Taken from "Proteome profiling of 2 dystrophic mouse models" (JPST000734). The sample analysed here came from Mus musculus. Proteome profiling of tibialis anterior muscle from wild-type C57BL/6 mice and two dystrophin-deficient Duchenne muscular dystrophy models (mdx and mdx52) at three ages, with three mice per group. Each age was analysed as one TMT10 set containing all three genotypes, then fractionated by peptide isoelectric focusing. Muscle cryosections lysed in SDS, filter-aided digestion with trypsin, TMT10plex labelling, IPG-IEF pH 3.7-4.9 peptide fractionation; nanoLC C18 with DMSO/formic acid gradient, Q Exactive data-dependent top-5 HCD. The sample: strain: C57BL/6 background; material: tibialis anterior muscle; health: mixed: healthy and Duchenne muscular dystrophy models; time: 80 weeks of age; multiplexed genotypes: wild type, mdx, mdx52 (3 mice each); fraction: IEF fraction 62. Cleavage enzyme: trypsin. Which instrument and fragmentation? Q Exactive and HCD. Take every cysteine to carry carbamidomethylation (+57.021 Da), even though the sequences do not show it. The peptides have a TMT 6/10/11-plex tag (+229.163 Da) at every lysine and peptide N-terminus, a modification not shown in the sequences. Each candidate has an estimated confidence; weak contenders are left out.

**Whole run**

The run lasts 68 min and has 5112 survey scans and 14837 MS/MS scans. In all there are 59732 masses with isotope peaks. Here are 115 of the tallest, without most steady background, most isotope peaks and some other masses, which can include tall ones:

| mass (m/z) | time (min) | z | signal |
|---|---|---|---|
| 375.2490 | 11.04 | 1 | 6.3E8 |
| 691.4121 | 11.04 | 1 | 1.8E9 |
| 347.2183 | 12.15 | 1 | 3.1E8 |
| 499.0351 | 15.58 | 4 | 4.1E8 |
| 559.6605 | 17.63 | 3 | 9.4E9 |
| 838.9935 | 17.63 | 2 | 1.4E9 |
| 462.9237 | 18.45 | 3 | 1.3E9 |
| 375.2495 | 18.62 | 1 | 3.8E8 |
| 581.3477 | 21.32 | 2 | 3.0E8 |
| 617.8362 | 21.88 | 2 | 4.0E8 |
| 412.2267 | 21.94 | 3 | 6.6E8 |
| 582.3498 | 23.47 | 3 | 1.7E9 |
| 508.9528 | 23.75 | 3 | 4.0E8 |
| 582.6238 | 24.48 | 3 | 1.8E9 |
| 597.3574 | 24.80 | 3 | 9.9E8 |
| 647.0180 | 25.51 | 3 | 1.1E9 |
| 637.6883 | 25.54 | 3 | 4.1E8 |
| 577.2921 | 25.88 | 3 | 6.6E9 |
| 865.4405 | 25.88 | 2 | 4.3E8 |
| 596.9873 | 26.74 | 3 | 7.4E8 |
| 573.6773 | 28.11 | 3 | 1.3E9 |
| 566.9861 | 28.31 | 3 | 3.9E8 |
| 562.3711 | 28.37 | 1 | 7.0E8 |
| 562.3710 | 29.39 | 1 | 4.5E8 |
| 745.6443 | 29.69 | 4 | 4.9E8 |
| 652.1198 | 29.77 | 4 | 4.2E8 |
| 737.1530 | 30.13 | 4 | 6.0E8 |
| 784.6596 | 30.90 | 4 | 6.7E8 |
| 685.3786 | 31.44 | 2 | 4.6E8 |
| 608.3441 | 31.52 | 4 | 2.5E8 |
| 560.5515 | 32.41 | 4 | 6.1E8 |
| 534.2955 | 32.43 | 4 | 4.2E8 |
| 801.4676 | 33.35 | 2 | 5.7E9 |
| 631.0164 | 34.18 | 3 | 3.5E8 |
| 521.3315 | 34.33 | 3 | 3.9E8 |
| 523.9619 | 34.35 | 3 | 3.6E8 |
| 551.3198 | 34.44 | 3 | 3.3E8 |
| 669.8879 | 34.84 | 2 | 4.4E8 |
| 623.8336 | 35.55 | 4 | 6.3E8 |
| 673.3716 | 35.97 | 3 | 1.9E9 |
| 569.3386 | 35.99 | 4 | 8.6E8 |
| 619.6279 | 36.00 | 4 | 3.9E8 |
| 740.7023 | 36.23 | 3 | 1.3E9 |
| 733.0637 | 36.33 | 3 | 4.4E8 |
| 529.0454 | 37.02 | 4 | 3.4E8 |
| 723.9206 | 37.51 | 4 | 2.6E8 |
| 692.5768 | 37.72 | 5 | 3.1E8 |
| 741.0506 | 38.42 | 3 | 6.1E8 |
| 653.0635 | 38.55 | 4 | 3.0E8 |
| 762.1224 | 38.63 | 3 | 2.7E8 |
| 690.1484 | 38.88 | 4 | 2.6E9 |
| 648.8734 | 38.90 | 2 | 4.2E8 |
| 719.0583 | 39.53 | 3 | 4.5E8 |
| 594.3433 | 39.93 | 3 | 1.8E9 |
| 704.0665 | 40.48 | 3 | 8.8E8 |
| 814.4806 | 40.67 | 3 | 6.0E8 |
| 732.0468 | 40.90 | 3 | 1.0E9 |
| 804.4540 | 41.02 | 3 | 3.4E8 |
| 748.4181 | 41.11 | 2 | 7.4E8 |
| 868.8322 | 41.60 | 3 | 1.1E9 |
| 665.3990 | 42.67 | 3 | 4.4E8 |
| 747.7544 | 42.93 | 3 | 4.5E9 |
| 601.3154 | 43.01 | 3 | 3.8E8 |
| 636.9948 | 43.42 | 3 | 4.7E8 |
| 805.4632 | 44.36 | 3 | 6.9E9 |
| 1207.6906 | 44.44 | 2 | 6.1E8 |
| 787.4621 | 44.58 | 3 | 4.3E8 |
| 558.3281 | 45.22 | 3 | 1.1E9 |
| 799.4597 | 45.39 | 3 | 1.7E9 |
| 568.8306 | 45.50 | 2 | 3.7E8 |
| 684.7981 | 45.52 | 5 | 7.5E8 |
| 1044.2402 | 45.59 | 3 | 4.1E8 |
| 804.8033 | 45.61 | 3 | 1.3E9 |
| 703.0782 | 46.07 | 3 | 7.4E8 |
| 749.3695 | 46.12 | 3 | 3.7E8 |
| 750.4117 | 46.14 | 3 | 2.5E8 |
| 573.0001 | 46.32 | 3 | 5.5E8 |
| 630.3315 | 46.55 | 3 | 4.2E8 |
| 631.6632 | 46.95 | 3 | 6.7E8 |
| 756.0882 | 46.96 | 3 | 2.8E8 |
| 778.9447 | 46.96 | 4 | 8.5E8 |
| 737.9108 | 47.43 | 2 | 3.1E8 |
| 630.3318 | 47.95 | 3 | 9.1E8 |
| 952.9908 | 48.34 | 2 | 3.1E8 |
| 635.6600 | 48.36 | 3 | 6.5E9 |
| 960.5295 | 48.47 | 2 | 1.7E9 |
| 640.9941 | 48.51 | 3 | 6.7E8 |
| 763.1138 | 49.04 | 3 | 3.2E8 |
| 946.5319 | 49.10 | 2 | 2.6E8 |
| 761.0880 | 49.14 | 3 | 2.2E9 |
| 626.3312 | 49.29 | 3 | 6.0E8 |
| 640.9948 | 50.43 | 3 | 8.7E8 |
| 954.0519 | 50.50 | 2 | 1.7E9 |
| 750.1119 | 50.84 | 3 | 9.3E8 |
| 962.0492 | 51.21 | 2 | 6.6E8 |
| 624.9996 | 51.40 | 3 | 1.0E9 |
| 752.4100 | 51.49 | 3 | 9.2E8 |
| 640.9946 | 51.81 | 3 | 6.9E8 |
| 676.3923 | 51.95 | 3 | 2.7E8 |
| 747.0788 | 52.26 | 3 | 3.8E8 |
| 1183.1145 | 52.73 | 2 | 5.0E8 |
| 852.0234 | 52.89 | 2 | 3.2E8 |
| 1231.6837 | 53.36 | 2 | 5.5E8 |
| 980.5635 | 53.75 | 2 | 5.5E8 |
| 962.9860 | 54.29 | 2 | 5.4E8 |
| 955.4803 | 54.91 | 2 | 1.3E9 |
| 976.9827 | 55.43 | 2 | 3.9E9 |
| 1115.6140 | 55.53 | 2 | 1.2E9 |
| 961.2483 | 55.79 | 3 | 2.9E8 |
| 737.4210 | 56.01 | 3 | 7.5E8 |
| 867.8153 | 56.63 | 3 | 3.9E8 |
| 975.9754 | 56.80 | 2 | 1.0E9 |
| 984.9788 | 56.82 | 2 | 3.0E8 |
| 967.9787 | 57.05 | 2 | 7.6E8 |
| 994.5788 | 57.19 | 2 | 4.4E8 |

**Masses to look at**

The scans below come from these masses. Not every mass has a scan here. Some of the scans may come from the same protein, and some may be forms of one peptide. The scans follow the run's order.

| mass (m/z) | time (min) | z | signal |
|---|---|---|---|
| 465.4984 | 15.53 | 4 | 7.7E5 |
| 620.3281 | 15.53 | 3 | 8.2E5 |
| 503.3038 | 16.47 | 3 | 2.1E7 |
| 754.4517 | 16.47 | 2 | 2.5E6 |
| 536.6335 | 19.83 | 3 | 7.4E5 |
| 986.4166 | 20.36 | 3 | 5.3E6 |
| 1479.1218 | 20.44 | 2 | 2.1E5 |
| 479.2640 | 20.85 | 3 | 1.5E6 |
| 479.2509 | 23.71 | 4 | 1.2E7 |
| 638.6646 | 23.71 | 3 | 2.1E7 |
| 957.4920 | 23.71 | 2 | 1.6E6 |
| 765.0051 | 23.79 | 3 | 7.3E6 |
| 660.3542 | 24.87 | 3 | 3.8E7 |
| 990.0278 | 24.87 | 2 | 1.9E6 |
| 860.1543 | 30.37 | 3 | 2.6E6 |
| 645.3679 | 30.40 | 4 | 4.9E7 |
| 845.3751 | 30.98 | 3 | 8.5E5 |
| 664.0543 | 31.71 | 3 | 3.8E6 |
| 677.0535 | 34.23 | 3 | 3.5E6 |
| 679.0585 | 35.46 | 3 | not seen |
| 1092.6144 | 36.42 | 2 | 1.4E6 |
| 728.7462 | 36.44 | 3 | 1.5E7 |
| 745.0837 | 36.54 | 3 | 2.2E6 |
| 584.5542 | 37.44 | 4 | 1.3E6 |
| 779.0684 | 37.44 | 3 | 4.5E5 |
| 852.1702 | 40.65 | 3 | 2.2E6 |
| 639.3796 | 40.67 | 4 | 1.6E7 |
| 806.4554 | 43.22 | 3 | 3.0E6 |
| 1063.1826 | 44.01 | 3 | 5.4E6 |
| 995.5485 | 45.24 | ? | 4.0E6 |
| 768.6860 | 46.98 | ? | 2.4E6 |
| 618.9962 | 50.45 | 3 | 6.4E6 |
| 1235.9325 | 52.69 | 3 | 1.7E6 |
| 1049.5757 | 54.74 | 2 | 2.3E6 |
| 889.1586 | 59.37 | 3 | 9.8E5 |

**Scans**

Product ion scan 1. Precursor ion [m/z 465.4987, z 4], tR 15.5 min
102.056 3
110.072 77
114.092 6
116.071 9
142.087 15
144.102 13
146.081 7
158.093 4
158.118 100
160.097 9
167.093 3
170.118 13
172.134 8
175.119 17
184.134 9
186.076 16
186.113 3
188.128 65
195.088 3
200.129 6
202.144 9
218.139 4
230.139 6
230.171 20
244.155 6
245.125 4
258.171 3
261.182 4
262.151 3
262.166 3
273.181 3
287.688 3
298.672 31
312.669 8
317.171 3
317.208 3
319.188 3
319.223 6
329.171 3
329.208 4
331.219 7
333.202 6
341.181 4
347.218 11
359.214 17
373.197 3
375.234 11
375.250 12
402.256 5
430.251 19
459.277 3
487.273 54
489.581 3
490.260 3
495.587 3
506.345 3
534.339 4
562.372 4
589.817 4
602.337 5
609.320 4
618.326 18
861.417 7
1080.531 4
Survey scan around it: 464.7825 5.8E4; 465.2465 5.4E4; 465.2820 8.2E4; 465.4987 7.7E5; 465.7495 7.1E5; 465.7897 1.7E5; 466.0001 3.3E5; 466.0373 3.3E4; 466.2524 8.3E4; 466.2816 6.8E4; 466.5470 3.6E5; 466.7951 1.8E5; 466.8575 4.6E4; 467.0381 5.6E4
Marked peaks:
ion	m/z
imm(H)	110.07
b3	487.27
intact tag	230.17
b2	430.25
y9^2+	618.33
y1	175.12
b1	359.21
y3	375.23
b4^2+	312.67
a1	331.22
a2	402.26
int DKE	602.34
y8^2+	589.82
y2-NH3	245.13
b5^2+	341.18
y1-NH3	158.09
y9-H2O^2+	609.32
y4	490.26
b10^3+	495.59
imm(E)	102.06
a3	459.28
y2	262.15
Candidate: EAGHGSDKEDISR
Estimated probability: 99%
Source protein: Plasma membrane calcium-transporting ATPase 4 (Atp2b4, Q6Q477)

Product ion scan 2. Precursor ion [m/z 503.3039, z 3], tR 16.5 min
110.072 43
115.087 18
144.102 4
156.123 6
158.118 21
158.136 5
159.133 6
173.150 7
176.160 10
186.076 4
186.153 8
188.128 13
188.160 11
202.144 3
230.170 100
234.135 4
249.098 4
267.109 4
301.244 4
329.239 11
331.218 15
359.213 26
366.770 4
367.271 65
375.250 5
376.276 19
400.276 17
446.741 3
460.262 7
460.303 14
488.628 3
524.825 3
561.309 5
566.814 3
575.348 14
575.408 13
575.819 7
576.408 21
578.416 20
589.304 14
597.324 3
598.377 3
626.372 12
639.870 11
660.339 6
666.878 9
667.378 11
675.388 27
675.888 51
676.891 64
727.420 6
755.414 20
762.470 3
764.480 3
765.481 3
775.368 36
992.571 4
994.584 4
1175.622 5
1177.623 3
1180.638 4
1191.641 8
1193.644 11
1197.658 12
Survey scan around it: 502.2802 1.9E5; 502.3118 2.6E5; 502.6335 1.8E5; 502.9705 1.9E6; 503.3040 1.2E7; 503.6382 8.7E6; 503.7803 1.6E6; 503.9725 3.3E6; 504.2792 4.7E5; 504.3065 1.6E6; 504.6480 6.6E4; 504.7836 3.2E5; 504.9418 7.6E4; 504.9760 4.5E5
Marked peaks:
ion	m/z
intact tag	230.17
y2^2+	367.27
b5	775.37
b1	359.21
y1	376.28
a1	331.22
b3	589.30
y6^2+	575.35
y4^2+	460.30
b2	460.26
b4	660.34
a3	561.31
b6^2+	566.81
y5^2+	524.83
Candidate: ETEADKK
Estimated probability: 99%
Source protein: Large ribosomal subunit protein mL46 (Mrpl46, Q9EQI8)

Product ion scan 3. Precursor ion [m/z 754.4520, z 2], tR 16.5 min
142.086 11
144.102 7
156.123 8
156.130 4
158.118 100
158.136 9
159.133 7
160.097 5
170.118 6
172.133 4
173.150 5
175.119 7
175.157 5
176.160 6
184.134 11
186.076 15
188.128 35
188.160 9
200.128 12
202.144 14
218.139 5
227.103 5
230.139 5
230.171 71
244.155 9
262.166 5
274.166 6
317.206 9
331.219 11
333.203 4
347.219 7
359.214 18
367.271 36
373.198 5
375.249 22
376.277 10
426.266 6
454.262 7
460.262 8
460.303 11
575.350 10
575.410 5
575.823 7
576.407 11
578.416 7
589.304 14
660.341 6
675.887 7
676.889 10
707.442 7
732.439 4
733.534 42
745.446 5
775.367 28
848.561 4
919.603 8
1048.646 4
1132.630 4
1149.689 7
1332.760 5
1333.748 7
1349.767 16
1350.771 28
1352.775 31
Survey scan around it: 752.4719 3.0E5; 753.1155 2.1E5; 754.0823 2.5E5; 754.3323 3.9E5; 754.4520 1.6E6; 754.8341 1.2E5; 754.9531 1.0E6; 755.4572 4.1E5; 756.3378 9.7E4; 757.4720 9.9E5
Same neutral mass as scan 2, in a different charge state and at about the same time. The peaks in common include that scan's b1, b2, b3, b4, b5, y1, y4^2+ and y6^2+.
Marked peaks:
ion	m/z
intact tag	230.17
y2	733.53
b5	775.37
b1	359.21
b3	589.30
a1	331.22
y4^2+	460.30
y1	376.28
y6^2+	575.35
b2	460.26
y4	919.60
y6	1149.69
b4	660.34
p-H2O^2+	745.45
y3	848.56
b6	1132.63
y5	1048.65
Candidate: ETEADKK
Estimated probability: 99%
Source protein: Large ribosomal subunit protein mL46 (Mrpl46, Q9EQI8)

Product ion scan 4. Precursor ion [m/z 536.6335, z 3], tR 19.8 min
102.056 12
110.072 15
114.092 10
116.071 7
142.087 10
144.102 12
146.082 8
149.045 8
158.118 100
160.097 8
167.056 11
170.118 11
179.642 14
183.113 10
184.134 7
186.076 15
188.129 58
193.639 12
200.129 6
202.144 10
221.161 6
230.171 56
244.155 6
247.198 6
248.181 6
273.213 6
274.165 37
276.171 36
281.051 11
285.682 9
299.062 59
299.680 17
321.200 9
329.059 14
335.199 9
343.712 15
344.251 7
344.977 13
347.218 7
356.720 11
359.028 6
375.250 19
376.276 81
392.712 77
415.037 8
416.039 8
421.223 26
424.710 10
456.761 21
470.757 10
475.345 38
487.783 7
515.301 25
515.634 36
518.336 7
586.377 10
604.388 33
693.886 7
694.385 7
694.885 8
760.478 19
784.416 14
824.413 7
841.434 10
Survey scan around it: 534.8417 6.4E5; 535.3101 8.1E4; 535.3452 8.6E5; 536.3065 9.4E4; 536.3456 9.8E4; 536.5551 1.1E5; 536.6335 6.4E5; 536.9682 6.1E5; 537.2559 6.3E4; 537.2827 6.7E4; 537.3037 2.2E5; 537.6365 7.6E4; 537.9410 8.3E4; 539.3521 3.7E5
Marked peaks:
ion	m/z
y1	376.28
intact tag	230.17
y2	475.35
y3	604.39
b2-H2O	515.30
y5	760.48
b5-CH4SO	784.42
b1^2+	193.64
imm(E)	102.06
b5^2+	424.71
y3-H2O	586.38
b6-CH4SO	841.43
Candidate: RM(ox)EADGVEVK
Estimated probability: 98%
Source protein: Protein Red (Ik, Q9Z1M8)

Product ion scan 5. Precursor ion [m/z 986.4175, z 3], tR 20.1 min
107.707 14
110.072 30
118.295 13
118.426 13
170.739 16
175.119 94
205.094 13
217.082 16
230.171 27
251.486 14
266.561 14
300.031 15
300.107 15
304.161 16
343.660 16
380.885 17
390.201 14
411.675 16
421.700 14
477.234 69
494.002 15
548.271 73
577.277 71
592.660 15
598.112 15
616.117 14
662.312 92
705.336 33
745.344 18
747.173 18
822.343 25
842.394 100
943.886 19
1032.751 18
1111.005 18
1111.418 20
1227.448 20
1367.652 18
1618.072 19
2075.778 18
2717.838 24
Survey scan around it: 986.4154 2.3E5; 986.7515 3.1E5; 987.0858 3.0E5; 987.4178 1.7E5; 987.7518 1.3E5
Marked peaks:
ion	m/z
y6	842.39
y1	175.12
b4	662.31
b3	548.27
y4	577.28
b2	477.23
y5	705.34
imm(H)	110.07
intact tag	230.17
b5	822.34
b7	1111.42
y11-CH4SO	1367.65
int DT	217.08
y2	304.16
b1	390.20
y6^2+	421.70
Candidate: CSANCCEDTQASM(ox)QQVHQCIER
Estimated probability: 99%
Source protein: Protein FAM136A (Fam136a, Q9CR98)

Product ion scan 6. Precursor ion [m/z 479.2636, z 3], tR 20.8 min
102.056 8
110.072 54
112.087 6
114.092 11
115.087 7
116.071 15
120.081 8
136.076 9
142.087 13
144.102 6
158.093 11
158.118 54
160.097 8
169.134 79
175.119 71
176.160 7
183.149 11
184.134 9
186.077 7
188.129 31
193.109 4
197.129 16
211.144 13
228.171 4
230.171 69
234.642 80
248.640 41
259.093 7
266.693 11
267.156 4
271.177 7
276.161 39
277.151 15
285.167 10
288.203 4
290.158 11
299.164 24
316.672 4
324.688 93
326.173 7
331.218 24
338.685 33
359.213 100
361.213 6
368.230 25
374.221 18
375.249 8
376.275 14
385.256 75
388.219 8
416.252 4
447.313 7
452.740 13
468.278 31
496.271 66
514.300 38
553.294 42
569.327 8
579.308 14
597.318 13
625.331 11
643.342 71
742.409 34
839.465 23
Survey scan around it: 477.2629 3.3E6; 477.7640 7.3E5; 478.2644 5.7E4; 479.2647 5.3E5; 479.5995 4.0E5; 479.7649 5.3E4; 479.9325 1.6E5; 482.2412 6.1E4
Marked peaks:
ion	m/z
b1	359.21
int PV-CO	169.13
y3	385.26
y1	175.12
y5	643.34
intact tag	230.17
b2	496.27
imm(H)	110.07
b2^2+	248.64
y4	514.30
y6	742.41
b4-H2O^2+	338.69
a2	468.28
y3-NH3	368.23
a1	331.22
b3^2+	299.16
y7	839.47
int PV	197.13
b3-H2O	579.31
int PL	211.14
b6-H2O^2+	452.74
b3	597.32
y1-NH3	158.09
y5-H2O	625.33
int PL-CO	183.15
b3-H2O^2+	290.16
a3	569.33
b5-H2O^2+	388.22
imm(E)	102.06
int EE	259.09
int PVE	326.17
y2-NH3	271.18
imm(R-NH3)	112.09
y2	288.20
Candidate: EHTPVEEPLR
Estimated probability: 99%
Source protein: Calmodulin-regulated spectrin-associated protein 1 (Camsap1, A2AHC3)

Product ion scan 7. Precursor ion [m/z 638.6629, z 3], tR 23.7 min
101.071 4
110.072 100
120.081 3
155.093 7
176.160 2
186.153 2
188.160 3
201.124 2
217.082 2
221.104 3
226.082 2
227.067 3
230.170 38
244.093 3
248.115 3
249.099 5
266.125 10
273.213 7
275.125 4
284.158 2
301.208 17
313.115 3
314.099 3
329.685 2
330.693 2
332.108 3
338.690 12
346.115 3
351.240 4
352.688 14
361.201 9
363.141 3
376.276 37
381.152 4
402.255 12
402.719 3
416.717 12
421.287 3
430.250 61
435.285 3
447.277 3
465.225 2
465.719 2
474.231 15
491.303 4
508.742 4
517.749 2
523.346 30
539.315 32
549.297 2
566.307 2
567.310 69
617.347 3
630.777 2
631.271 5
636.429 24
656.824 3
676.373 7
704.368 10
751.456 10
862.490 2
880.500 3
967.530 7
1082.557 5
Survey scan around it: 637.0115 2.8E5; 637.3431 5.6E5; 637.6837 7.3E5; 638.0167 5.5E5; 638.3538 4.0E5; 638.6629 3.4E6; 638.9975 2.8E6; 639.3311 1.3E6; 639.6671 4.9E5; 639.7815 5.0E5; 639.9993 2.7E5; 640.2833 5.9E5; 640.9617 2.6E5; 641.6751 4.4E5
Marked peaks:
ion	m/z
imm(H)	110.07
b3	567.31
b2	430.25
intact tag	230.17
y1	376.28
a3	539.32
y2	523.35
y3	636.43
b1	301.21
b6^2+	474.23
b4^2+	352.69
b5^2+	416.72
a2	402.26
b4	704.37
int HQ	266.13
y4	751.46
a1	273.21
a4	676.37
y6	967.53
y7	1082.56
b9-NH3^2+	631.27
imm(Q)	101.07
int HQD	381.15
b7-H2O^2+	508.74
int HH	275.13
int DSE-H2O	314.10
imm(F)	120.08
int QD	244.09
int DSE	332.11
y5	880.50
b6-NH3^2+	465.72
b9-H2O^2+	630.78
y5-H2O	862.49
b3-H2O	549.30
b6-H2O^2+	465.23
b7^2+	517.75
b3^2+	284.16
int SE	217.08
Candidate: AEHHQDSEDLFK
Estimated probability: 99%
Source protein: SUN domain-containing protein 2 (Sun2, Q8BJS4)

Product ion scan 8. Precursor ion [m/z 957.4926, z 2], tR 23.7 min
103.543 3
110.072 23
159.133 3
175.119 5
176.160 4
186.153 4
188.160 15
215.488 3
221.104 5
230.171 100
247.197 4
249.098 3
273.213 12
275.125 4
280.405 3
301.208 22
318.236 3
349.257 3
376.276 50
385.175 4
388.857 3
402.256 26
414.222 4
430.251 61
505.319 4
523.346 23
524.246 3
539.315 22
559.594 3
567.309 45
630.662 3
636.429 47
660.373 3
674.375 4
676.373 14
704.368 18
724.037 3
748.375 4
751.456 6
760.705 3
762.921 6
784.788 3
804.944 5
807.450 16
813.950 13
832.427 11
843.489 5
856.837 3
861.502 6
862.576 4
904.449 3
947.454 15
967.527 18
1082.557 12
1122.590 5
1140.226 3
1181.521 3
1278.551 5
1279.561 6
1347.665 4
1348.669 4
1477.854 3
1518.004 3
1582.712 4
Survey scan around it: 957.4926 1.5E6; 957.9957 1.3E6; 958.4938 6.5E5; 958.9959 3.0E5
Same neutral mass as scan 7, in a different charge state and at about the same time. Recurring here: scan 7's b3, b4, y1, y2, y3, y4, y6 and y7.
Marked peaks:
ion	m/z
intact tag	230.17
b2	430.25
y1	376.28
y3	636.43
b3	567.31
a2	402.26
imm(H)	110.07
y2	523.35
b1	301.21
a3	539.32
b4	704.37
y6	967.53
b6	947.45
a4	676.37
a1	273.21
y7	1082.56
b5	832.43
y4	751.46
b9 isotope	1279.56
b9	1278.55
y9 isotope	1348.67
int HH	275.13
y9	1347.67
Candidate: AEHHQDSEDLFK
Estimated probability: 99%
Source protein: SUN domain-containing protein 2 (Sun2, Q8BJS4)

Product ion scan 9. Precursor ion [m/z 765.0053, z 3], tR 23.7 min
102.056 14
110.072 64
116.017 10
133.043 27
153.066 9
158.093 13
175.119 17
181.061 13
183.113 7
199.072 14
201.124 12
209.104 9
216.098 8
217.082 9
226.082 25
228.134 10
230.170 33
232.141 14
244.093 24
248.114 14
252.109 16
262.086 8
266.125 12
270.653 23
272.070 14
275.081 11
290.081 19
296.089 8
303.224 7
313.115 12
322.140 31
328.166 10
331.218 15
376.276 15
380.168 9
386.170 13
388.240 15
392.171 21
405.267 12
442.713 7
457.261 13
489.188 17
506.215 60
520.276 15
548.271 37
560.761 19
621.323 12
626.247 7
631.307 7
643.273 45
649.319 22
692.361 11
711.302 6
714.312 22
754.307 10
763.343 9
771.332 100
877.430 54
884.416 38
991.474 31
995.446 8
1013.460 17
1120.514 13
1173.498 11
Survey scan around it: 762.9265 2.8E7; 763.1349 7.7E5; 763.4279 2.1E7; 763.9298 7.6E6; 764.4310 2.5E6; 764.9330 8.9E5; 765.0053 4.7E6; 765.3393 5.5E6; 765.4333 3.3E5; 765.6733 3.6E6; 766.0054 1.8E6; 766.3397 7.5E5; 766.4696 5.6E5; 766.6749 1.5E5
Marked peaks:
ion	m/z
y7	771.33
imm(H)	110.07
y4	506.22
b6	877.43
y5	643.27
y8	884.42
b3	548.27
intact tag	230.17
y5^2+	322.14
b7	991.47
imm(C(cam))	133.04
int NE-H2O	226.08
int NE	244.09
b4	649.32
y6	714.31
y3	392.17
int EC	290.08
y1	175.12
y9	1013.46
y4-NH3	489.19
int HN	252.11
b2	388.24
a3	520.28
b1	331.22
imm(E)	102.06
int TD-H2O	199.07
int EC-H2O	272.07
y2	232.14
y7^2+	386.17
b8	1120.51
y1-NH3	158.09
a4	621.32
int GAH	266.13
y10	1173.50
int NC	275.08
int IN	228.13
y7-NH3	754.31
int GAHN	380.17
int AH	209.10
int TD	217.08
int NE-CO	216.10
y9-H2O	995.45
int CT	262.09
b4-H2O	631.31
y8^2+	442.71
y5-NH3	626.25
a1	303.22
Candidate: TGCTDINECEIGAHNCGR
Estimated probability: 98%
Source protein: Fibrillin-1 (Fbn1, Q61554)

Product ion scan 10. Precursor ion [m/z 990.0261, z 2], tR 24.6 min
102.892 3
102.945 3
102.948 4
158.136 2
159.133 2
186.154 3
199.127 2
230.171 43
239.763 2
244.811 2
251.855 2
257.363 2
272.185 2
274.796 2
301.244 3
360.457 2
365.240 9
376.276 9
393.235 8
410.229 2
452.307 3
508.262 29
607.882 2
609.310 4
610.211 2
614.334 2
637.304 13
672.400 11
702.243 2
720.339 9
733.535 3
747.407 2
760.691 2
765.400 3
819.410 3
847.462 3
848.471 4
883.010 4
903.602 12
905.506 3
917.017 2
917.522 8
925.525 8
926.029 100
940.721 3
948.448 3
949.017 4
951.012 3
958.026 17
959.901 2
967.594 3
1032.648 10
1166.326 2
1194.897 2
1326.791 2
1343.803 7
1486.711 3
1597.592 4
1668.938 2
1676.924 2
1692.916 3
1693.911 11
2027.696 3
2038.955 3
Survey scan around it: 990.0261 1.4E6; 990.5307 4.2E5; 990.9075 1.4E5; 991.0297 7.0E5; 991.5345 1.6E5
Marked peaks:
ion	m/z
intact tag	230.17
b2	508.26
p-CH4SO^2+	958.03
b3	637.30
y4-CH4SO	903.60
y5-CH4SO	1032.65
b4-CH4SO	720.34
a1	365.24
y1	376.28
b1	393.24
a3	609.31
b5-CH4SO	819.41
y2	733.54
y4	967.59
b6-CH4SO	948.45
Candidate: YDEM(ox)VESM(ox)KK
Estimated probability: 99%
Source protein: 14-3-3 protein epsilon (Ywhae, P62259)

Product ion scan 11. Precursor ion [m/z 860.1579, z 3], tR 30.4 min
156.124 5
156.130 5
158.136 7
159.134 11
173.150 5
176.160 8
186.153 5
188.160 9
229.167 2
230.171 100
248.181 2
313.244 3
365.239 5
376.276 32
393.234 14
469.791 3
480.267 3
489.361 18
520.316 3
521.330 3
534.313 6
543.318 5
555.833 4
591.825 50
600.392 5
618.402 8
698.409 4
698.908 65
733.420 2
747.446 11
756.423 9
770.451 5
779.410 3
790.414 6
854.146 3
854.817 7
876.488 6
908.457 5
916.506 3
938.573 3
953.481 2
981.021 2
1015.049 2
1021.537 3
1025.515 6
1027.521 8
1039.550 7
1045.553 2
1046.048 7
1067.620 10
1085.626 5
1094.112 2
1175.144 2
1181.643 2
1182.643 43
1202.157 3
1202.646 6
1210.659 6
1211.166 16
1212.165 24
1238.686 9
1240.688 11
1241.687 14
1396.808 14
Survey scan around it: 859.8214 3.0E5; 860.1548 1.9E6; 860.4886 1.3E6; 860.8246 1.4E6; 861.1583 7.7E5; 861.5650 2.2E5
Marked peaks:
ion	m/z
intact tag	230.17
y7^2+	698.91
b6^2+	591.83
b6	1182.64
y1	376.28
y2	489.36
y7	1396.81
b1	393.23
y4	747.45
b5	1067.62
y8^2+	756.42
y3	618.40
y6	1039.55
b5^2+	534.31
y5	876.49
y3-H2O	600.39
b7^2+	770.45
a1	365.24
p-H2O^3+	854.15
b9^2+	916.51
int KYEE	779.41
b4	938.57
y6-H2O	1021.54
b4^2+	469.79
int KY	521.33
b2	480.27
b11^2+	1045.55
b10^2+	981.02
Candidate: YSTKEDKYEEEIK
Estimated probability: 99%
Source protein: Tropomyosin beta chain (Tpm2, P58774)

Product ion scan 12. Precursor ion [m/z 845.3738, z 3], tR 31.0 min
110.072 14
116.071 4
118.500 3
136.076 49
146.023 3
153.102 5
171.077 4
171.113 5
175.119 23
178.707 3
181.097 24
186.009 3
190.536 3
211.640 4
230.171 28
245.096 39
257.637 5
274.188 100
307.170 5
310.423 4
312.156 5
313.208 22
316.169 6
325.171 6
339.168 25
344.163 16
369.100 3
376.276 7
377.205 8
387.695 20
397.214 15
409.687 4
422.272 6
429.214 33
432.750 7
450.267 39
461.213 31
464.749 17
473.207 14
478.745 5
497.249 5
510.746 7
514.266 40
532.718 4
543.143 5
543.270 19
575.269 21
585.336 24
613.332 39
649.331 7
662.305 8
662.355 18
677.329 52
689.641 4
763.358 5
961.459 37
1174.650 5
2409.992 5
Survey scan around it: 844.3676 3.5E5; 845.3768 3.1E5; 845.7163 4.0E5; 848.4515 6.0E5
Marked peaks:
ion	m/z
y2	274.19
b3	677.33
imm(Y)	136.08
b2	514.27
int PM(ox)	245.10
b2-CH4SO	450.27
b3-CH4SO	613.33
y9	961.46
b5^2+	461.21
intact tag	230.17
b3^2+	339.17
y1	175.12
b4^2+	387.70
int PM(ox)V	344.16
int PM(ox)VE	473.21
imm(H)	110.07
b1	377.21
y6	662.31
a3	649.33
b6^2+	510.75
b2^2+	257.64
y7	763.36
Candidate: M(ox)HYPM(ox)VEYCTPTTSGEDVR
Estimated probability: 90%
Source protein: Dystrophin (Dmd, P11531)

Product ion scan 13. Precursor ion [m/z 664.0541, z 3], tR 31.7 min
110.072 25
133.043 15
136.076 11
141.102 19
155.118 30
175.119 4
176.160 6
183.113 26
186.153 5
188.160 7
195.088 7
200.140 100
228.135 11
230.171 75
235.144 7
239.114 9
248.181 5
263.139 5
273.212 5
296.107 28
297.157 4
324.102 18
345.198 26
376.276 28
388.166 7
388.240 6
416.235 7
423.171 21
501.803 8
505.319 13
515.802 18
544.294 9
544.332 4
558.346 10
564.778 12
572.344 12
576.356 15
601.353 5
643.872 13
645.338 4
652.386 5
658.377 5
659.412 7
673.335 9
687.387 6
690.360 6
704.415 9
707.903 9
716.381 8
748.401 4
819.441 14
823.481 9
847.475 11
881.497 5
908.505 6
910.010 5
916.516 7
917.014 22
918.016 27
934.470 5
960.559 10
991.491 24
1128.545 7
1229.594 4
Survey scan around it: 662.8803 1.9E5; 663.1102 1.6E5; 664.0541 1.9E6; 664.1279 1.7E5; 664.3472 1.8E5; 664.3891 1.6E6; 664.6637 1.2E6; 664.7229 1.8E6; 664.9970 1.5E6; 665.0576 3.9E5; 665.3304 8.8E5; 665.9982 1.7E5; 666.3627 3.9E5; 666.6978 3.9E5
Marked peaks:
ion	m/z
intact tag	230.17
y1	376.28
b1	345.20
b5^2+	515.80
y3	576.36
b7^2+	643.87
y2	505.32
b6^2+	572.34
y5	847.48
y3-H2O	558.35
y6	960.56
b4	673.34
y10^2+	823.48
y4	704.42
b8^2+	707.90
b3	544.29
b2	416.24
y7^2+	659.41
a2	388.24
y4-NH3	687.39
p-NH3^3+	658.38
a4	645.34
Candidate: DAQEKLE(me)QAEK
Estimated probability: 90%
Source protein: Tropomyosin beta chain (Tpm2, P58774)

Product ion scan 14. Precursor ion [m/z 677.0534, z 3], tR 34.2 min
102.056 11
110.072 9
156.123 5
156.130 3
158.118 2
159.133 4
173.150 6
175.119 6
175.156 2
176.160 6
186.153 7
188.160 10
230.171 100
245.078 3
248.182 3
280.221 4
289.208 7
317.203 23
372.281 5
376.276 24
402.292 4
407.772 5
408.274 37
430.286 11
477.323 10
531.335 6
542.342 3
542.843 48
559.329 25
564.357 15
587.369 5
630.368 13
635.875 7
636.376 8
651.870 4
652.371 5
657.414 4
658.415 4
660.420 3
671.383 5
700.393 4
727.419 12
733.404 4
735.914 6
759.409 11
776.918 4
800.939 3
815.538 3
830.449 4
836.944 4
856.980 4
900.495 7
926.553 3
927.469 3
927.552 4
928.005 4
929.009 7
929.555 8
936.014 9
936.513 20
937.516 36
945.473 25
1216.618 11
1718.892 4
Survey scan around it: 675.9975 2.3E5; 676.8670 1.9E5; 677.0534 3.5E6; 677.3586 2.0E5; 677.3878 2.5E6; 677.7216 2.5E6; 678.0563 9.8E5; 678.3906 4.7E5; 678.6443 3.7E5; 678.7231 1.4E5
Marked peaks:
ion	m/z
intact tag	230.17
y5^2+	542.84
b3	559.33
b7	945.47
y1	376.28
b1	317.20
y3	564.36
b4	630.37
y4	727.42
b5	759.41
imm(E)	102.06
b2	430.29
y2	477.32
y7^2+ isotope	636.38
a1	289.21
y7^2+	635.88
y9^2+	735.91
a3	531.34
b8^2+ isotope	652.37
p-NH3^3+	671.38
y8^2+	700.39
y11^2+	856.98
b6	830.45
b8^2+	651.87
b10^2+	776.92
a2	402.29
b9^2+	733.40
b7-H2O	927.47
Candidate: SLEAQ(deam)ADKYSTK
Estimated probability: 99%
Source protein: Tropomyosin beta chain (Tpm2, P58774)

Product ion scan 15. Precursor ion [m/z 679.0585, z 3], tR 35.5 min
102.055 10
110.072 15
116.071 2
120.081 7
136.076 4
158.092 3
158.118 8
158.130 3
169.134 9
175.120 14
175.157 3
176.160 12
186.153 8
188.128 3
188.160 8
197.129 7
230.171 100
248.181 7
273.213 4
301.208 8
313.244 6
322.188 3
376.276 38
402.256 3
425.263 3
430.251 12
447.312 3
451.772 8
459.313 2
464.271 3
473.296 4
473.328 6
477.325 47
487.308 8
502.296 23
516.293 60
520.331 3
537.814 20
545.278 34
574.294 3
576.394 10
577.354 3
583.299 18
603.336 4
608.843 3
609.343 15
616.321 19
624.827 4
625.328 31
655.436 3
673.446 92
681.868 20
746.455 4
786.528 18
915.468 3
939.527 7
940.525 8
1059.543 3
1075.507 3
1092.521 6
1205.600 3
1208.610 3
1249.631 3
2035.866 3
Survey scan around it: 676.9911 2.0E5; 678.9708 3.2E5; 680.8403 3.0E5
Marked peaks: no ion series assigned
Candidate: no peptide assigned

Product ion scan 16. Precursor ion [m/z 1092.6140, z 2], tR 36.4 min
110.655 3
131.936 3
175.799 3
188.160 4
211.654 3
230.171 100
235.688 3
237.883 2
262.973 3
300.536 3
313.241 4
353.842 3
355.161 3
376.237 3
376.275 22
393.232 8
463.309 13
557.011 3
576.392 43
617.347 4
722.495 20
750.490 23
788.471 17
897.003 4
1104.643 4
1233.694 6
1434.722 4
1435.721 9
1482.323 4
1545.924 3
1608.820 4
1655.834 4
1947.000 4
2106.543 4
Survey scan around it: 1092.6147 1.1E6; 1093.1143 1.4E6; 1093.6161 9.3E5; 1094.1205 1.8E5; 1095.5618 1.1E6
Marked peaks:
ion	m/z
intact tag	230.17
y3	576.39
b2	750.49
y1	376.28
a2	722.50
y5	788.47
y2	463.31
b1	393.23
b6	1233.69
y10	1434.72
b5	1104.64
b6^2+	617.35
b9	1608.82
int PQE	355.16
Candidate: YKPQEEYPDLSK
Estimated probability: 99%
Source protein: Creatine kinase M-type (Ckm, P07310)

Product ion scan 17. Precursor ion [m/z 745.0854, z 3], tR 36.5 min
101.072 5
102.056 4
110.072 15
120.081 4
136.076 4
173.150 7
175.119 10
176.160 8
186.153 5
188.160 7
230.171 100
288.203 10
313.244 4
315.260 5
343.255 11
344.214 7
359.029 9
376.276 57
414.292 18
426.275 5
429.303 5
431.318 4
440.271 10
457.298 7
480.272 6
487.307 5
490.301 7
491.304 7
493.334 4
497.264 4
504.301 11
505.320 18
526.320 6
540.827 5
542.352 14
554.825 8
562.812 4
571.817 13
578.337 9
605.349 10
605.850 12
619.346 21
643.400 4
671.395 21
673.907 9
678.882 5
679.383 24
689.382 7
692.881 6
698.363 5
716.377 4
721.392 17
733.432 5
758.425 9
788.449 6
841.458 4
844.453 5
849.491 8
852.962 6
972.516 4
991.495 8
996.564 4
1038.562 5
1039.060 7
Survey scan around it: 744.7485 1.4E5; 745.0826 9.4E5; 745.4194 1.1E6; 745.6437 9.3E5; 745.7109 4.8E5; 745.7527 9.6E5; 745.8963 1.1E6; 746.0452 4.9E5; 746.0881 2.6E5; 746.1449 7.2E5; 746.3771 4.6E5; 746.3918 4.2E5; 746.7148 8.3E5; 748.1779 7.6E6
Marked peaks:
ion	m/z
intact tag	230.17
y1	376.28
y4	679.38
b6^2+	619.35
b8^2+	721.39
b4^2+	504.30
b3^2+	440.27
y3	578.34
y6	849.49
b5^2+	554.83
y2	491.30
b7^2+	692.88
imm(Q)	101.07
y7	996.56
imm(F)	120.08
imm(E)	102.06
imm(Y)	136.08
Candidate: YKEQTEFGITSDK
Estimated probability: 99%
Source protein: Inhibitor of nuclear factor kappa-B kinase subunit beta (Ikbkb, O88351)

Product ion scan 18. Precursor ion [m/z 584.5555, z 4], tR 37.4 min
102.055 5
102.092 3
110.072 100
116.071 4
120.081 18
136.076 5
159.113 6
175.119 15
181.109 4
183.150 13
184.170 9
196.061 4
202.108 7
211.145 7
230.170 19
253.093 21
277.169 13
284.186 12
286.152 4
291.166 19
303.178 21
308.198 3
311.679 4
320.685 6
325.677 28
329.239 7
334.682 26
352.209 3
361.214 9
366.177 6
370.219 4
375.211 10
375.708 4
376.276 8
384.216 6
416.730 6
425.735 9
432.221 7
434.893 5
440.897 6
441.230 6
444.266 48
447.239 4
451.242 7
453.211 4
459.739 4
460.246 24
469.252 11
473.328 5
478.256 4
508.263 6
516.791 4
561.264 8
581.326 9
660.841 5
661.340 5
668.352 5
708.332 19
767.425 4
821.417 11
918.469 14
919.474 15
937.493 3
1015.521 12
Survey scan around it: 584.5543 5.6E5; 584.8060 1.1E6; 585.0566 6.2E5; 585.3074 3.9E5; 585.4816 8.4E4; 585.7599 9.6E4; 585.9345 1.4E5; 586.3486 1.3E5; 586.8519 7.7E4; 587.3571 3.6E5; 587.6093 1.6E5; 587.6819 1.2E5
Marked peaks:
ion	m/z
imm(H)	110.07
b2	444.27
b4-H2O^2+	325.68
b4^2+	334.68
y2	303.18
int DH	253.09
intact tag	230.17
b3^2+	291.17
y5	708.33
imm(F)	120.08
y7 isotope	919.47
y1	175.12
y7	918.47
int PL-CO	183.15
y8	1015.52
b7-H2O^2+	469.25
y6	821.42
b5-H2O^2+	375.21
b6-H2O^2+	425.74
b3	581.33
y4	561.26
y3	432.22
int PL	211.15
b1	329.24
int LHD	366.18
b5^2+	384.22
b10^3+ isotope	441.23
y8^2+	508.26
b10^3+	440.90
imm(E)	102.06
b10^2+ isotope	661.34
b4	668.35
b10^2+	660.84
y7^2+	459.74
b7^2+	478.26
int SLHD	453.21
y2-NH3	286.15
b5	767.43
int PPL	308.20
b7-H2O	937.49
Candidate: VDHSVTSLHDPPLFEEQR
Estimated probability: 99%
Source protein: Extracellular matrix protein 1 (Ecm1, Q61508)

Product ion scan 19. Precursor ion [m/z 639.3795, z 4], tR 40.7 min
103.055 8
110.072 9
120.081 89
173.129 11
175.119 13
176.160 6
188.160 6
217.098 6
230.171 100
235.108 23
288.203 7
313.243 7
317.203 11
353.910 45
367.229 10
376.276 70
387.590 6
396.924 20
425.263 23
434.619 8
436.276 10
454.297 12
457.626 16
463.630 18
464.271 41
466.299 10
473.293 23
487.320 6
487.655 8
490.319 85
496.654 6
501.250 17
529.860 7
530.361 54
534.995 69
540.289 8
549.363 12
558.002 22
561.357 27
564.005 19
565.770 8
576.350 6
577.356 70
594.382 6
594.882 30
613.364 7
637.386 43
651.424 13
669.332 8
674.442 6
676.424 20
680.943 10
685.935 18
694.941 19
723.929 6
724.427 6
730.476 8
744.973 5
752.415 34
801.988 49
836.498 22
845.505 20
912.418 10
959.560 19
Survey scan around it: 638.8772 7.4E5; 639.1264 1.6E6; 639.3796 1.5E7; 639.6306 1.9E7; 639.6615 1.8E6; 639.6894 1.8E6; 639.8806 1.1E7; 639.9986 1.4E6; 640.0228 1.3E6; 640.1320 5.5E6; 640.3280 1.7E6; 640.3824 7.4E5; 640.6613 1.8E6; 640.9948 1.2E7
Marked peaks:
ion	m/z
intact tag	230.17
imm(F)	120.08
y2	490.32
y1	376.28
b8^3+	535.00
b3^2+	530.36
b8^2+	801.99
b3^3+	353.91
y3	637.39
y4	752.42
b4^2+	594.88
y2-NH3	473.29
b9-H2O^2+	836.50
b4^3+	396.92
b9^2+	845.51
b6^2+	694.94
b9^3+	564.01
b11^2+	959.56
b6-H2O^2+	685.94
b6^3+	463.63
b5^2+	651.42
b5^3+	434.62
b7^3+	496.65
Candidate: KKDEISVDSLDFNK
Estimated probability: 99%
Source protein: Serine/threonine-protein phosphatase 2A 55 kDa regulatory subunit B alpha isoform (Ppp2r2a, Q6P1F6) (or a close relative)

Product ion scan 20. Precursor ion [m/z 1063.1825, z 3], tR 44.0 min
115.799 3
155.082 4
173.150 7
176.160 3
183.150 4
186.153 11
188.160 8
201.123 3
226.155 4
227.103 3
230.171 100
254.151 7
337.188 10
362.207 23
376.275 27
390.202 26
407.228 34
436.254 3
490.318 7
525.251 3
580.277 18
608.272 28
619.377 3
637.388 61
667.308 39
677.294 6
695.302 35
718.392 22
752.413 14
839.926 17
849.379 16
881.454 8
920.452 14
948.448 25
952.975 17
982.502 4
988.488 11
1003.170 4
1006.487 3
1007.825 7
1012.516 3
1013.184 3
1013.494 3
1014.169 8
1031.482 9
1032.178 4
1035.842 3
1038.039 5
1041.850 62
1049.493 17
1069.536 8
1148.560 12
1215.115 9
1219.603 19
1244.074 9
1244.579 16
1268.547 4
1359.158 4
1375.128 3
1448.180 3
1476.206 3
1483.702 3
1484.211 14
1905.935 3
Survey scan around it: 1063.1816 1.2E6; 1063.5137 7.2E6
Marked peaks:
ion	m/z
intact tag	230.17
p-CH4SO^3+	1041.85
y3	637.39
a3	667.31
b3	695.30
b2	608.27
y1	376.28
b1	390.20
b6	948.45
a1	362.21
y10^2+	718.39
b9	1219.60
a2	580.28
b7	1049.49
b5	849.38
y4	752.41
a6	920.45
b8	1148.56
b7-H2O	1031.48
y5	881.45
y7	1069.54
int PGV	254.15
y2	490.32
b3-H2O	677.29
y6	982.50
int PG	155.08
int PE	227.10
y3-H2O	619.38
int VT	201.12
Candidate: CW(diox)SPGVTVAPEM(ox)CPIRSTEDFNK
Estimated probability: 75%
Other contenders: CW(diox)SPGVTVAP(ox)EMCPIRSTEDFNK (10%)
Source protein: Fibrillin-1 (Fbn1, Q61554)

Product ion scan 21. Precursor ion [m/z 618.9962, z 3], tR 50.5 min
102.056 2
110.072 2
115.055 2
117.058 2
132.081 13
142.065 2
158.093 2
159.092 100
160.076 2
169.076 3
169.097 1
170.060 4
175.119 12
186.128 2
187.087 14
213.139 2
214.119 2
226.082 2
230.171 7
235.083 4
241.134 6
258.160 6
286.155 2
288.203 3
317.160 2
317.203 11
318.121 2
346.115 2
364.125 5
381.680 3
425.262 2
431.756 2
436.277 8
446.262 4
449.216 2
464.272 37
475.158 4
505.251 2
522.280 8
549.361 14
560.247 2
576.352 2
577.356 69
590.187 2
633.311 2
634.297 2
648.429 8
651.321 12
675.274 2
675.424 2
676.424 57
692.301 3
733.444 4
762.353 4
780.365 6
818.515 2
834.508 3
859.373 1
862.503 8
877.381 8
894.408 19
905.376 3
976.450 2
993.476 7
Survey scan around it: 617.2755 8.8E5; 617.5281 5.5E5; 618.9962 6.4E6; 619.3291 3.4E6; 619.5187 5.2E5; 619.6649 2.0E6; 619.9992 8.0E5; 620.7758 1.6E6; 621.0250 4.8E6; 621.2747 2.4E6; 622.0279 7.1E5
Marked peaks:
ion	m/z
imm(W)	159.09
b3	577.36
b4	676.42
b2	464.27
y7	894.41
a3	549.36
y5	651.32
y1	175.12
b1	317.20
a2	436.28
a4	648.43
b5	862.50
y4	522.28
y7-NH3	877.38
y8	993.48
intact tag	230.17
int VW-CO	258.16
y6	780.37
int ED(-h2o)H	364.13
b2-H2O	446.26
int D(-h2o)H	235.08
y6-H2O	762.35
y6-H2O^2+	381.68
y2	288.20
a5	834.51
y8-NH3	976.45
y5-H2O	633.31
y4-NH3	505.25
y5-NH3	634.30
imm(H)	110.07
y3	425.26
y5-H2O^2+	317.16
int VW	286.16
y1-NH3	158.09
imm(E)	102.06
int VN	214.12
int ED(-h2o)H-H2O	346.12
Candidate: SFLVWVNEED(-h2o)HLR
Estimated probability: 90%
Source protein: Creatine kinase M-type (Ckm, P07310)

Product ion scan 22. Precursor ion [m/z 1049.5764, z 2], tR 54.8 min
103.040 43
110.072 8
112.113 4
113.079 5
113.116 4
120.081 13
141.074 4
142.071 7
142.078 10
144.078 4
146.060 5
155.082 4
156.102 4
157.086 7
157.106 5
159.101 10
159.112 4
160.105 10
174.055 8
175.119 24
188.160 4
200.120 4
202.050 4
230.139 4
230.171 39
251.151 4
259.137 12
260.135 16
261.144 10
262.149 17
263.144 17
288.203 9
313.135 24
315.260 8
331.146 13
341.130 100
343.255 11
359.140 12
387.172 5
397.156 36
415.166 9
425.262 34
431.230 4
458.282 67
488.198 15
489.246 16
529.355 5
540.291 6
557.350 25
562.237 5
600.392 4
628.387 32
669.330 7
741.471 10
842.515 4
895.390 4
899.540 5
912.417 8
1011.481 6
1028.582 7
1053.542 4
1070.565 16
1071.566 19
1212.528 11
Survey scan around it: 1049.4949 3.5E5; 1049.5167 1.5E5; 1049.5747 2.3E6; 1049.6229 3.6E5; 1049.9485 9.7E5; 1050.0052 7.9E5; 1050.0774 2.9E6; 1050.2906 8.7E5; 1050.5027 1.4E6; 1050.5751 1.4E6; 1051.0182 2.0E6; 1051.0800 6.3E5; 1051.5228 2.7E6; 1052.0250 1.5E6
Marked peaks:
ion	m/z
b2	458.28
intact tag	230.17
b4	628.39
b3	557.35
y1	175.12
y9 isotope	1071.57
y9	1070.57
y3-NH3	489.25
b1	343.26
b5	741.47
y2	288.20
a1	315.26
b8	1028.58
a3	529.36
b7	899.54
b6	842.52
y9-NH3	1053.54
a4	600.39
Candidate: LDVAITGEPPPTATW(diox)LR
Estimated probability: 85%
Source protein: Myosin-binding protein C, fast-type (Mybpc2, Q5XKE0)

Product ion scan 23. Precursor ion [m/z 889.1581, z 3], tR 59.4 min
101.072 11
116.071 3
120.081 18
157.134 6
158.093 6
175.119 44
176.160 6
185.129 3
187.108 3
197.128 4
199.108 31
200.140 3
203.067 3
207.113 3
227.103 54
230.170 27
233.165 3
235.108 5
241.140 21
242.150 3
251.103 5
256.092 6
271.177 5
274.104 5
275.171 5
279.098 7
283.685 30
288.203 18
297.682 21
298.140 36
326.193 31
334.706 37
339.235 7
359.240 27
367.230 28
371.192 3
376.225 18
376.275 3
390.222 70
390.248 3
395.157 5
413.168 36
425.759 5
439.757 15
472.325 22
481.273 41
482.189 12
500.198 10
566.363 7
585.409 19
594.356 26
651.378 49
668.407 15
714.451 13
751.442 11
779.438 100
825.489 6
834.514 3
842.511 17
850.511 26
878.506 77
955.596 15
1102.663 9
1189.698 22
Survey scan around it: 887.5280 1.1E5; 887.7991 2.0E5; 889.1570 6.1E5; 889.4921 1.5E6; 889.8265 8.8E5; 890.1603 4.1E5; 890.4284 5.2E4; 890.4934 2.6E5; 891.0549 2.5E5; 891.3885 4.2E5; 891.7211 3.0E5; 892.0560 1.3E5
Marked peaks:
ion	m/z
b5	779.44
b6	878.51
b5^2+	390.22
int PE	227.10
b4	651.38
y1	175.12
b2	481.27
int PEA	298.14
int PEAD	413.17
int PE-CO	199.11
b4^2+	326.19
b1	367.23
y3	359.24
intact tag	230.17
b3	594.36
a6	850.51
y10	1189.70
y4	472.33
b2^2+	241.14
b3^2+	297.68
y5	585.41
y2	288.20
imm(F)	120.08
y7	842.51
y8	955.60
b6^2+	439.76
y6	714.45
a5	751.44
imm(Q)	101.07
int PEADS	500.20
y9	1102.66
a3	566.36
a1	339.24
y1-NH3	158.09
y7-NH3	825.49
int ADS-H2O	256.09
int LA-CO	157.13
int SF	235.11
y2-NH3	271.18
int ADS	274.10
int VP	197.13
int DS	203.07
int SF-CO	207.11
int LQE	371.19
int LQ	242.15
int LA	185.13
int SV	187.11
Candidate: HNLGQVPEADSVSFLQELLALR
Estimated probability: 99%
Source protein: E3 ubiquitin-protein ligase TRIM47 (Trim47, Q8C0E3)

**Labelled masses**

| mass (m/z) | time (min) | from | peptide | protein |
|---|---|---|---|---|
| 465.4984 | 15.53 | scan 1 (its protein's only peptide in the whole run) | EAGHGSDKEDISR | Atp2b4 (rests on one peptide) |
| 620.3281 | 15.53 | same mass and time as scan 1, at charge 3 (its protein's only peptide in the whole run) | EAGHGSDKEDISR | Atp2b4 (rests on one peptide) |
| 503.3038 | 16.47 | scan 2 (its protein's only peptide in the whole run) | ETEADKK | Mrpl46 (rests on one peptide) |
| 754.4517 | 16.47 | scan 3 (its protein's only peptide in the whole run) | ETEADKK | Mrpl46 (rests on one peptide) |
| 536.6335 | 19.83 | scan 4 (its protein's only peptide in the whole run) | RM(ox)EADGVEVK | Ik (rests on one peptide) |
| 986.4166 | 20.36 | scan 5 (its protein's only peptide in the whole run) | CSANCCEDTQASM(ox)QQVHQCIER | Fam136a (rests on one peptide) |
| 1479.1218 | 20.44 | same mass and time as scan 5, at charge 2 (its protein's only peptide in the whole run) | CSANCCEDTQASM(ox)QQVHQCIER | Fam136a (rests on one peptide) |
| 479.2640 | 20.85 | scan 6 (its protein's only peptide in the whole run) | EHTPVEEPLR | Camsap1 (rests on one peptide) |
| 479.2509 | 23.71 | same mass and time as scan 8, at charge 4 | AEHHQDSEDLFK | Sun2 |
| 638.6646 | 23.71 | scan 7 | AEHHQDSEDLFK | Sun2 |
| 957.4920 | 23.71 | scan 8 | AEHHQDSEDLFK | Sun2 |
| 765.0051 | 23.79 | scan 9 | TGCTDINECEIGAHNCGR | Fbn1 |
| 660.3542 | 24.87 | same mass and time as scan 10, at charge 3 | YDEM(ox)VESM(ox)KK | Ywhae |
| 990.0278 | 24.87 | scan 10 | YDEM(ox)VESM(ox)KK | Ywhae |
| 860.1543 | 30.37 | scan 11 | YSTKEDKYEEEIK | Tpm2 |
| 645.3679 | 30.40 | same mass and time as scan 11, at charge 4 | YSTKEDKYEEEIK | Tpm2 |
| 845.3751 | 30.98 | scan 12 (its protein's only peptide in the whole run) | M(ox)HYPM(ox)VEYCTPTTSGEDVR | Dmd (rests on one peptide) |
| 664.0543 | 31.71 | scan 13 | DAQEKLE(me)QAEK | Tpm2 |
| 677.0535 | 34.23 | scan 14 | SLEAQ(deam)ADKYSTK | Tpm2 |
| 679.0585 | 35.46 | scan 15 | unassigned | - |
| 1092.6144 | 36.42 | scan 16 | YKPQEEYPDLSK | Ckm |
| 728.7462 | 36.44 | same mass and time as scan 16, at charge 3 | YKPQEEYPDLSK | Ckm |
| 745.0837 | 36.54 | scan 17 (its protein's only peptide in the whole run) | YKEQTEFGITSDK | Ikbkb (rests on one peptide) |
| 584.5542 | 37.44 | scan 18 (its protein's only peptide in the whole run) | VDHSVTSLHDPPLFEEQR | Ecm1 (rests on one peptide) |
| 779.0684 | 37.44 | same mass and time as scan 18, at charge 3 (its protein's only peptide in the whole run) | VDHSVTSLHDPPLFEEQR | Ecm1 (rests on one peptide) |
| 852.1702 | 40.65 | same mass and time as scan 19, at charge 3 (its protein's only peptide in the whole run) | KKDEISVDSLDFNK | Ppp2r2a (or a close relative) (rests on one peptide) |
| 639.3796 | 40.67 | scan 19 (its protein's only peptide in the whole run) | KKDEISVDSLDFNK | Ppp2r2a (or a close relative) (rests on one peptide) |
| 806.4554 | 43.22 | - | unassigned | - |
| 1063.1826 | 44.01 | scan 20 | CW(diox)SPGVTVAPEM(ox)CPIRSTEDFNK (site uncertain) | Fbn1 |
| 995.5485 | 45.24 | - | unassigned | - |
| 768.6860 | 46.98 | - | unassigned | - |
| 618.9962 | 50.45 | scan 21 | SFLVWVNEED(-h2o)HLR | Ckm |
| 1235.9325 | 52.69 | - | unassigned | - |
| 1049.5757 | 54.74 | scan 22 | LDVAITGEPPPTATW(diox)LR | Mybpc2 |
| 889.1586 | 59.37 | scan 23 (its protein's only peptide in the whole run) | HNLGQVPEADSVSFLQELLALR | Trim47 (rests on one peptide) |

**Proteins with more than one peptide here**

- Scans 9 and 20: 2 peptides of Fibrillin-1 (Fbn1, Q61554). These scans cover residues 365-387 and 1320-1337 of its 2873 residues.
- Scans 11, 13 and 14: 3 peptides of Tropomyosin beta chain (Tpm2, P58774). These scans cover residues 66-76 and 206-226 of its 284 residues.
- Scans 16 and 21: 2 peptides of Creatine kinase M-type (Ckm, P07310). These scans cover residues 14-25 and 224-236 of its 381 residues.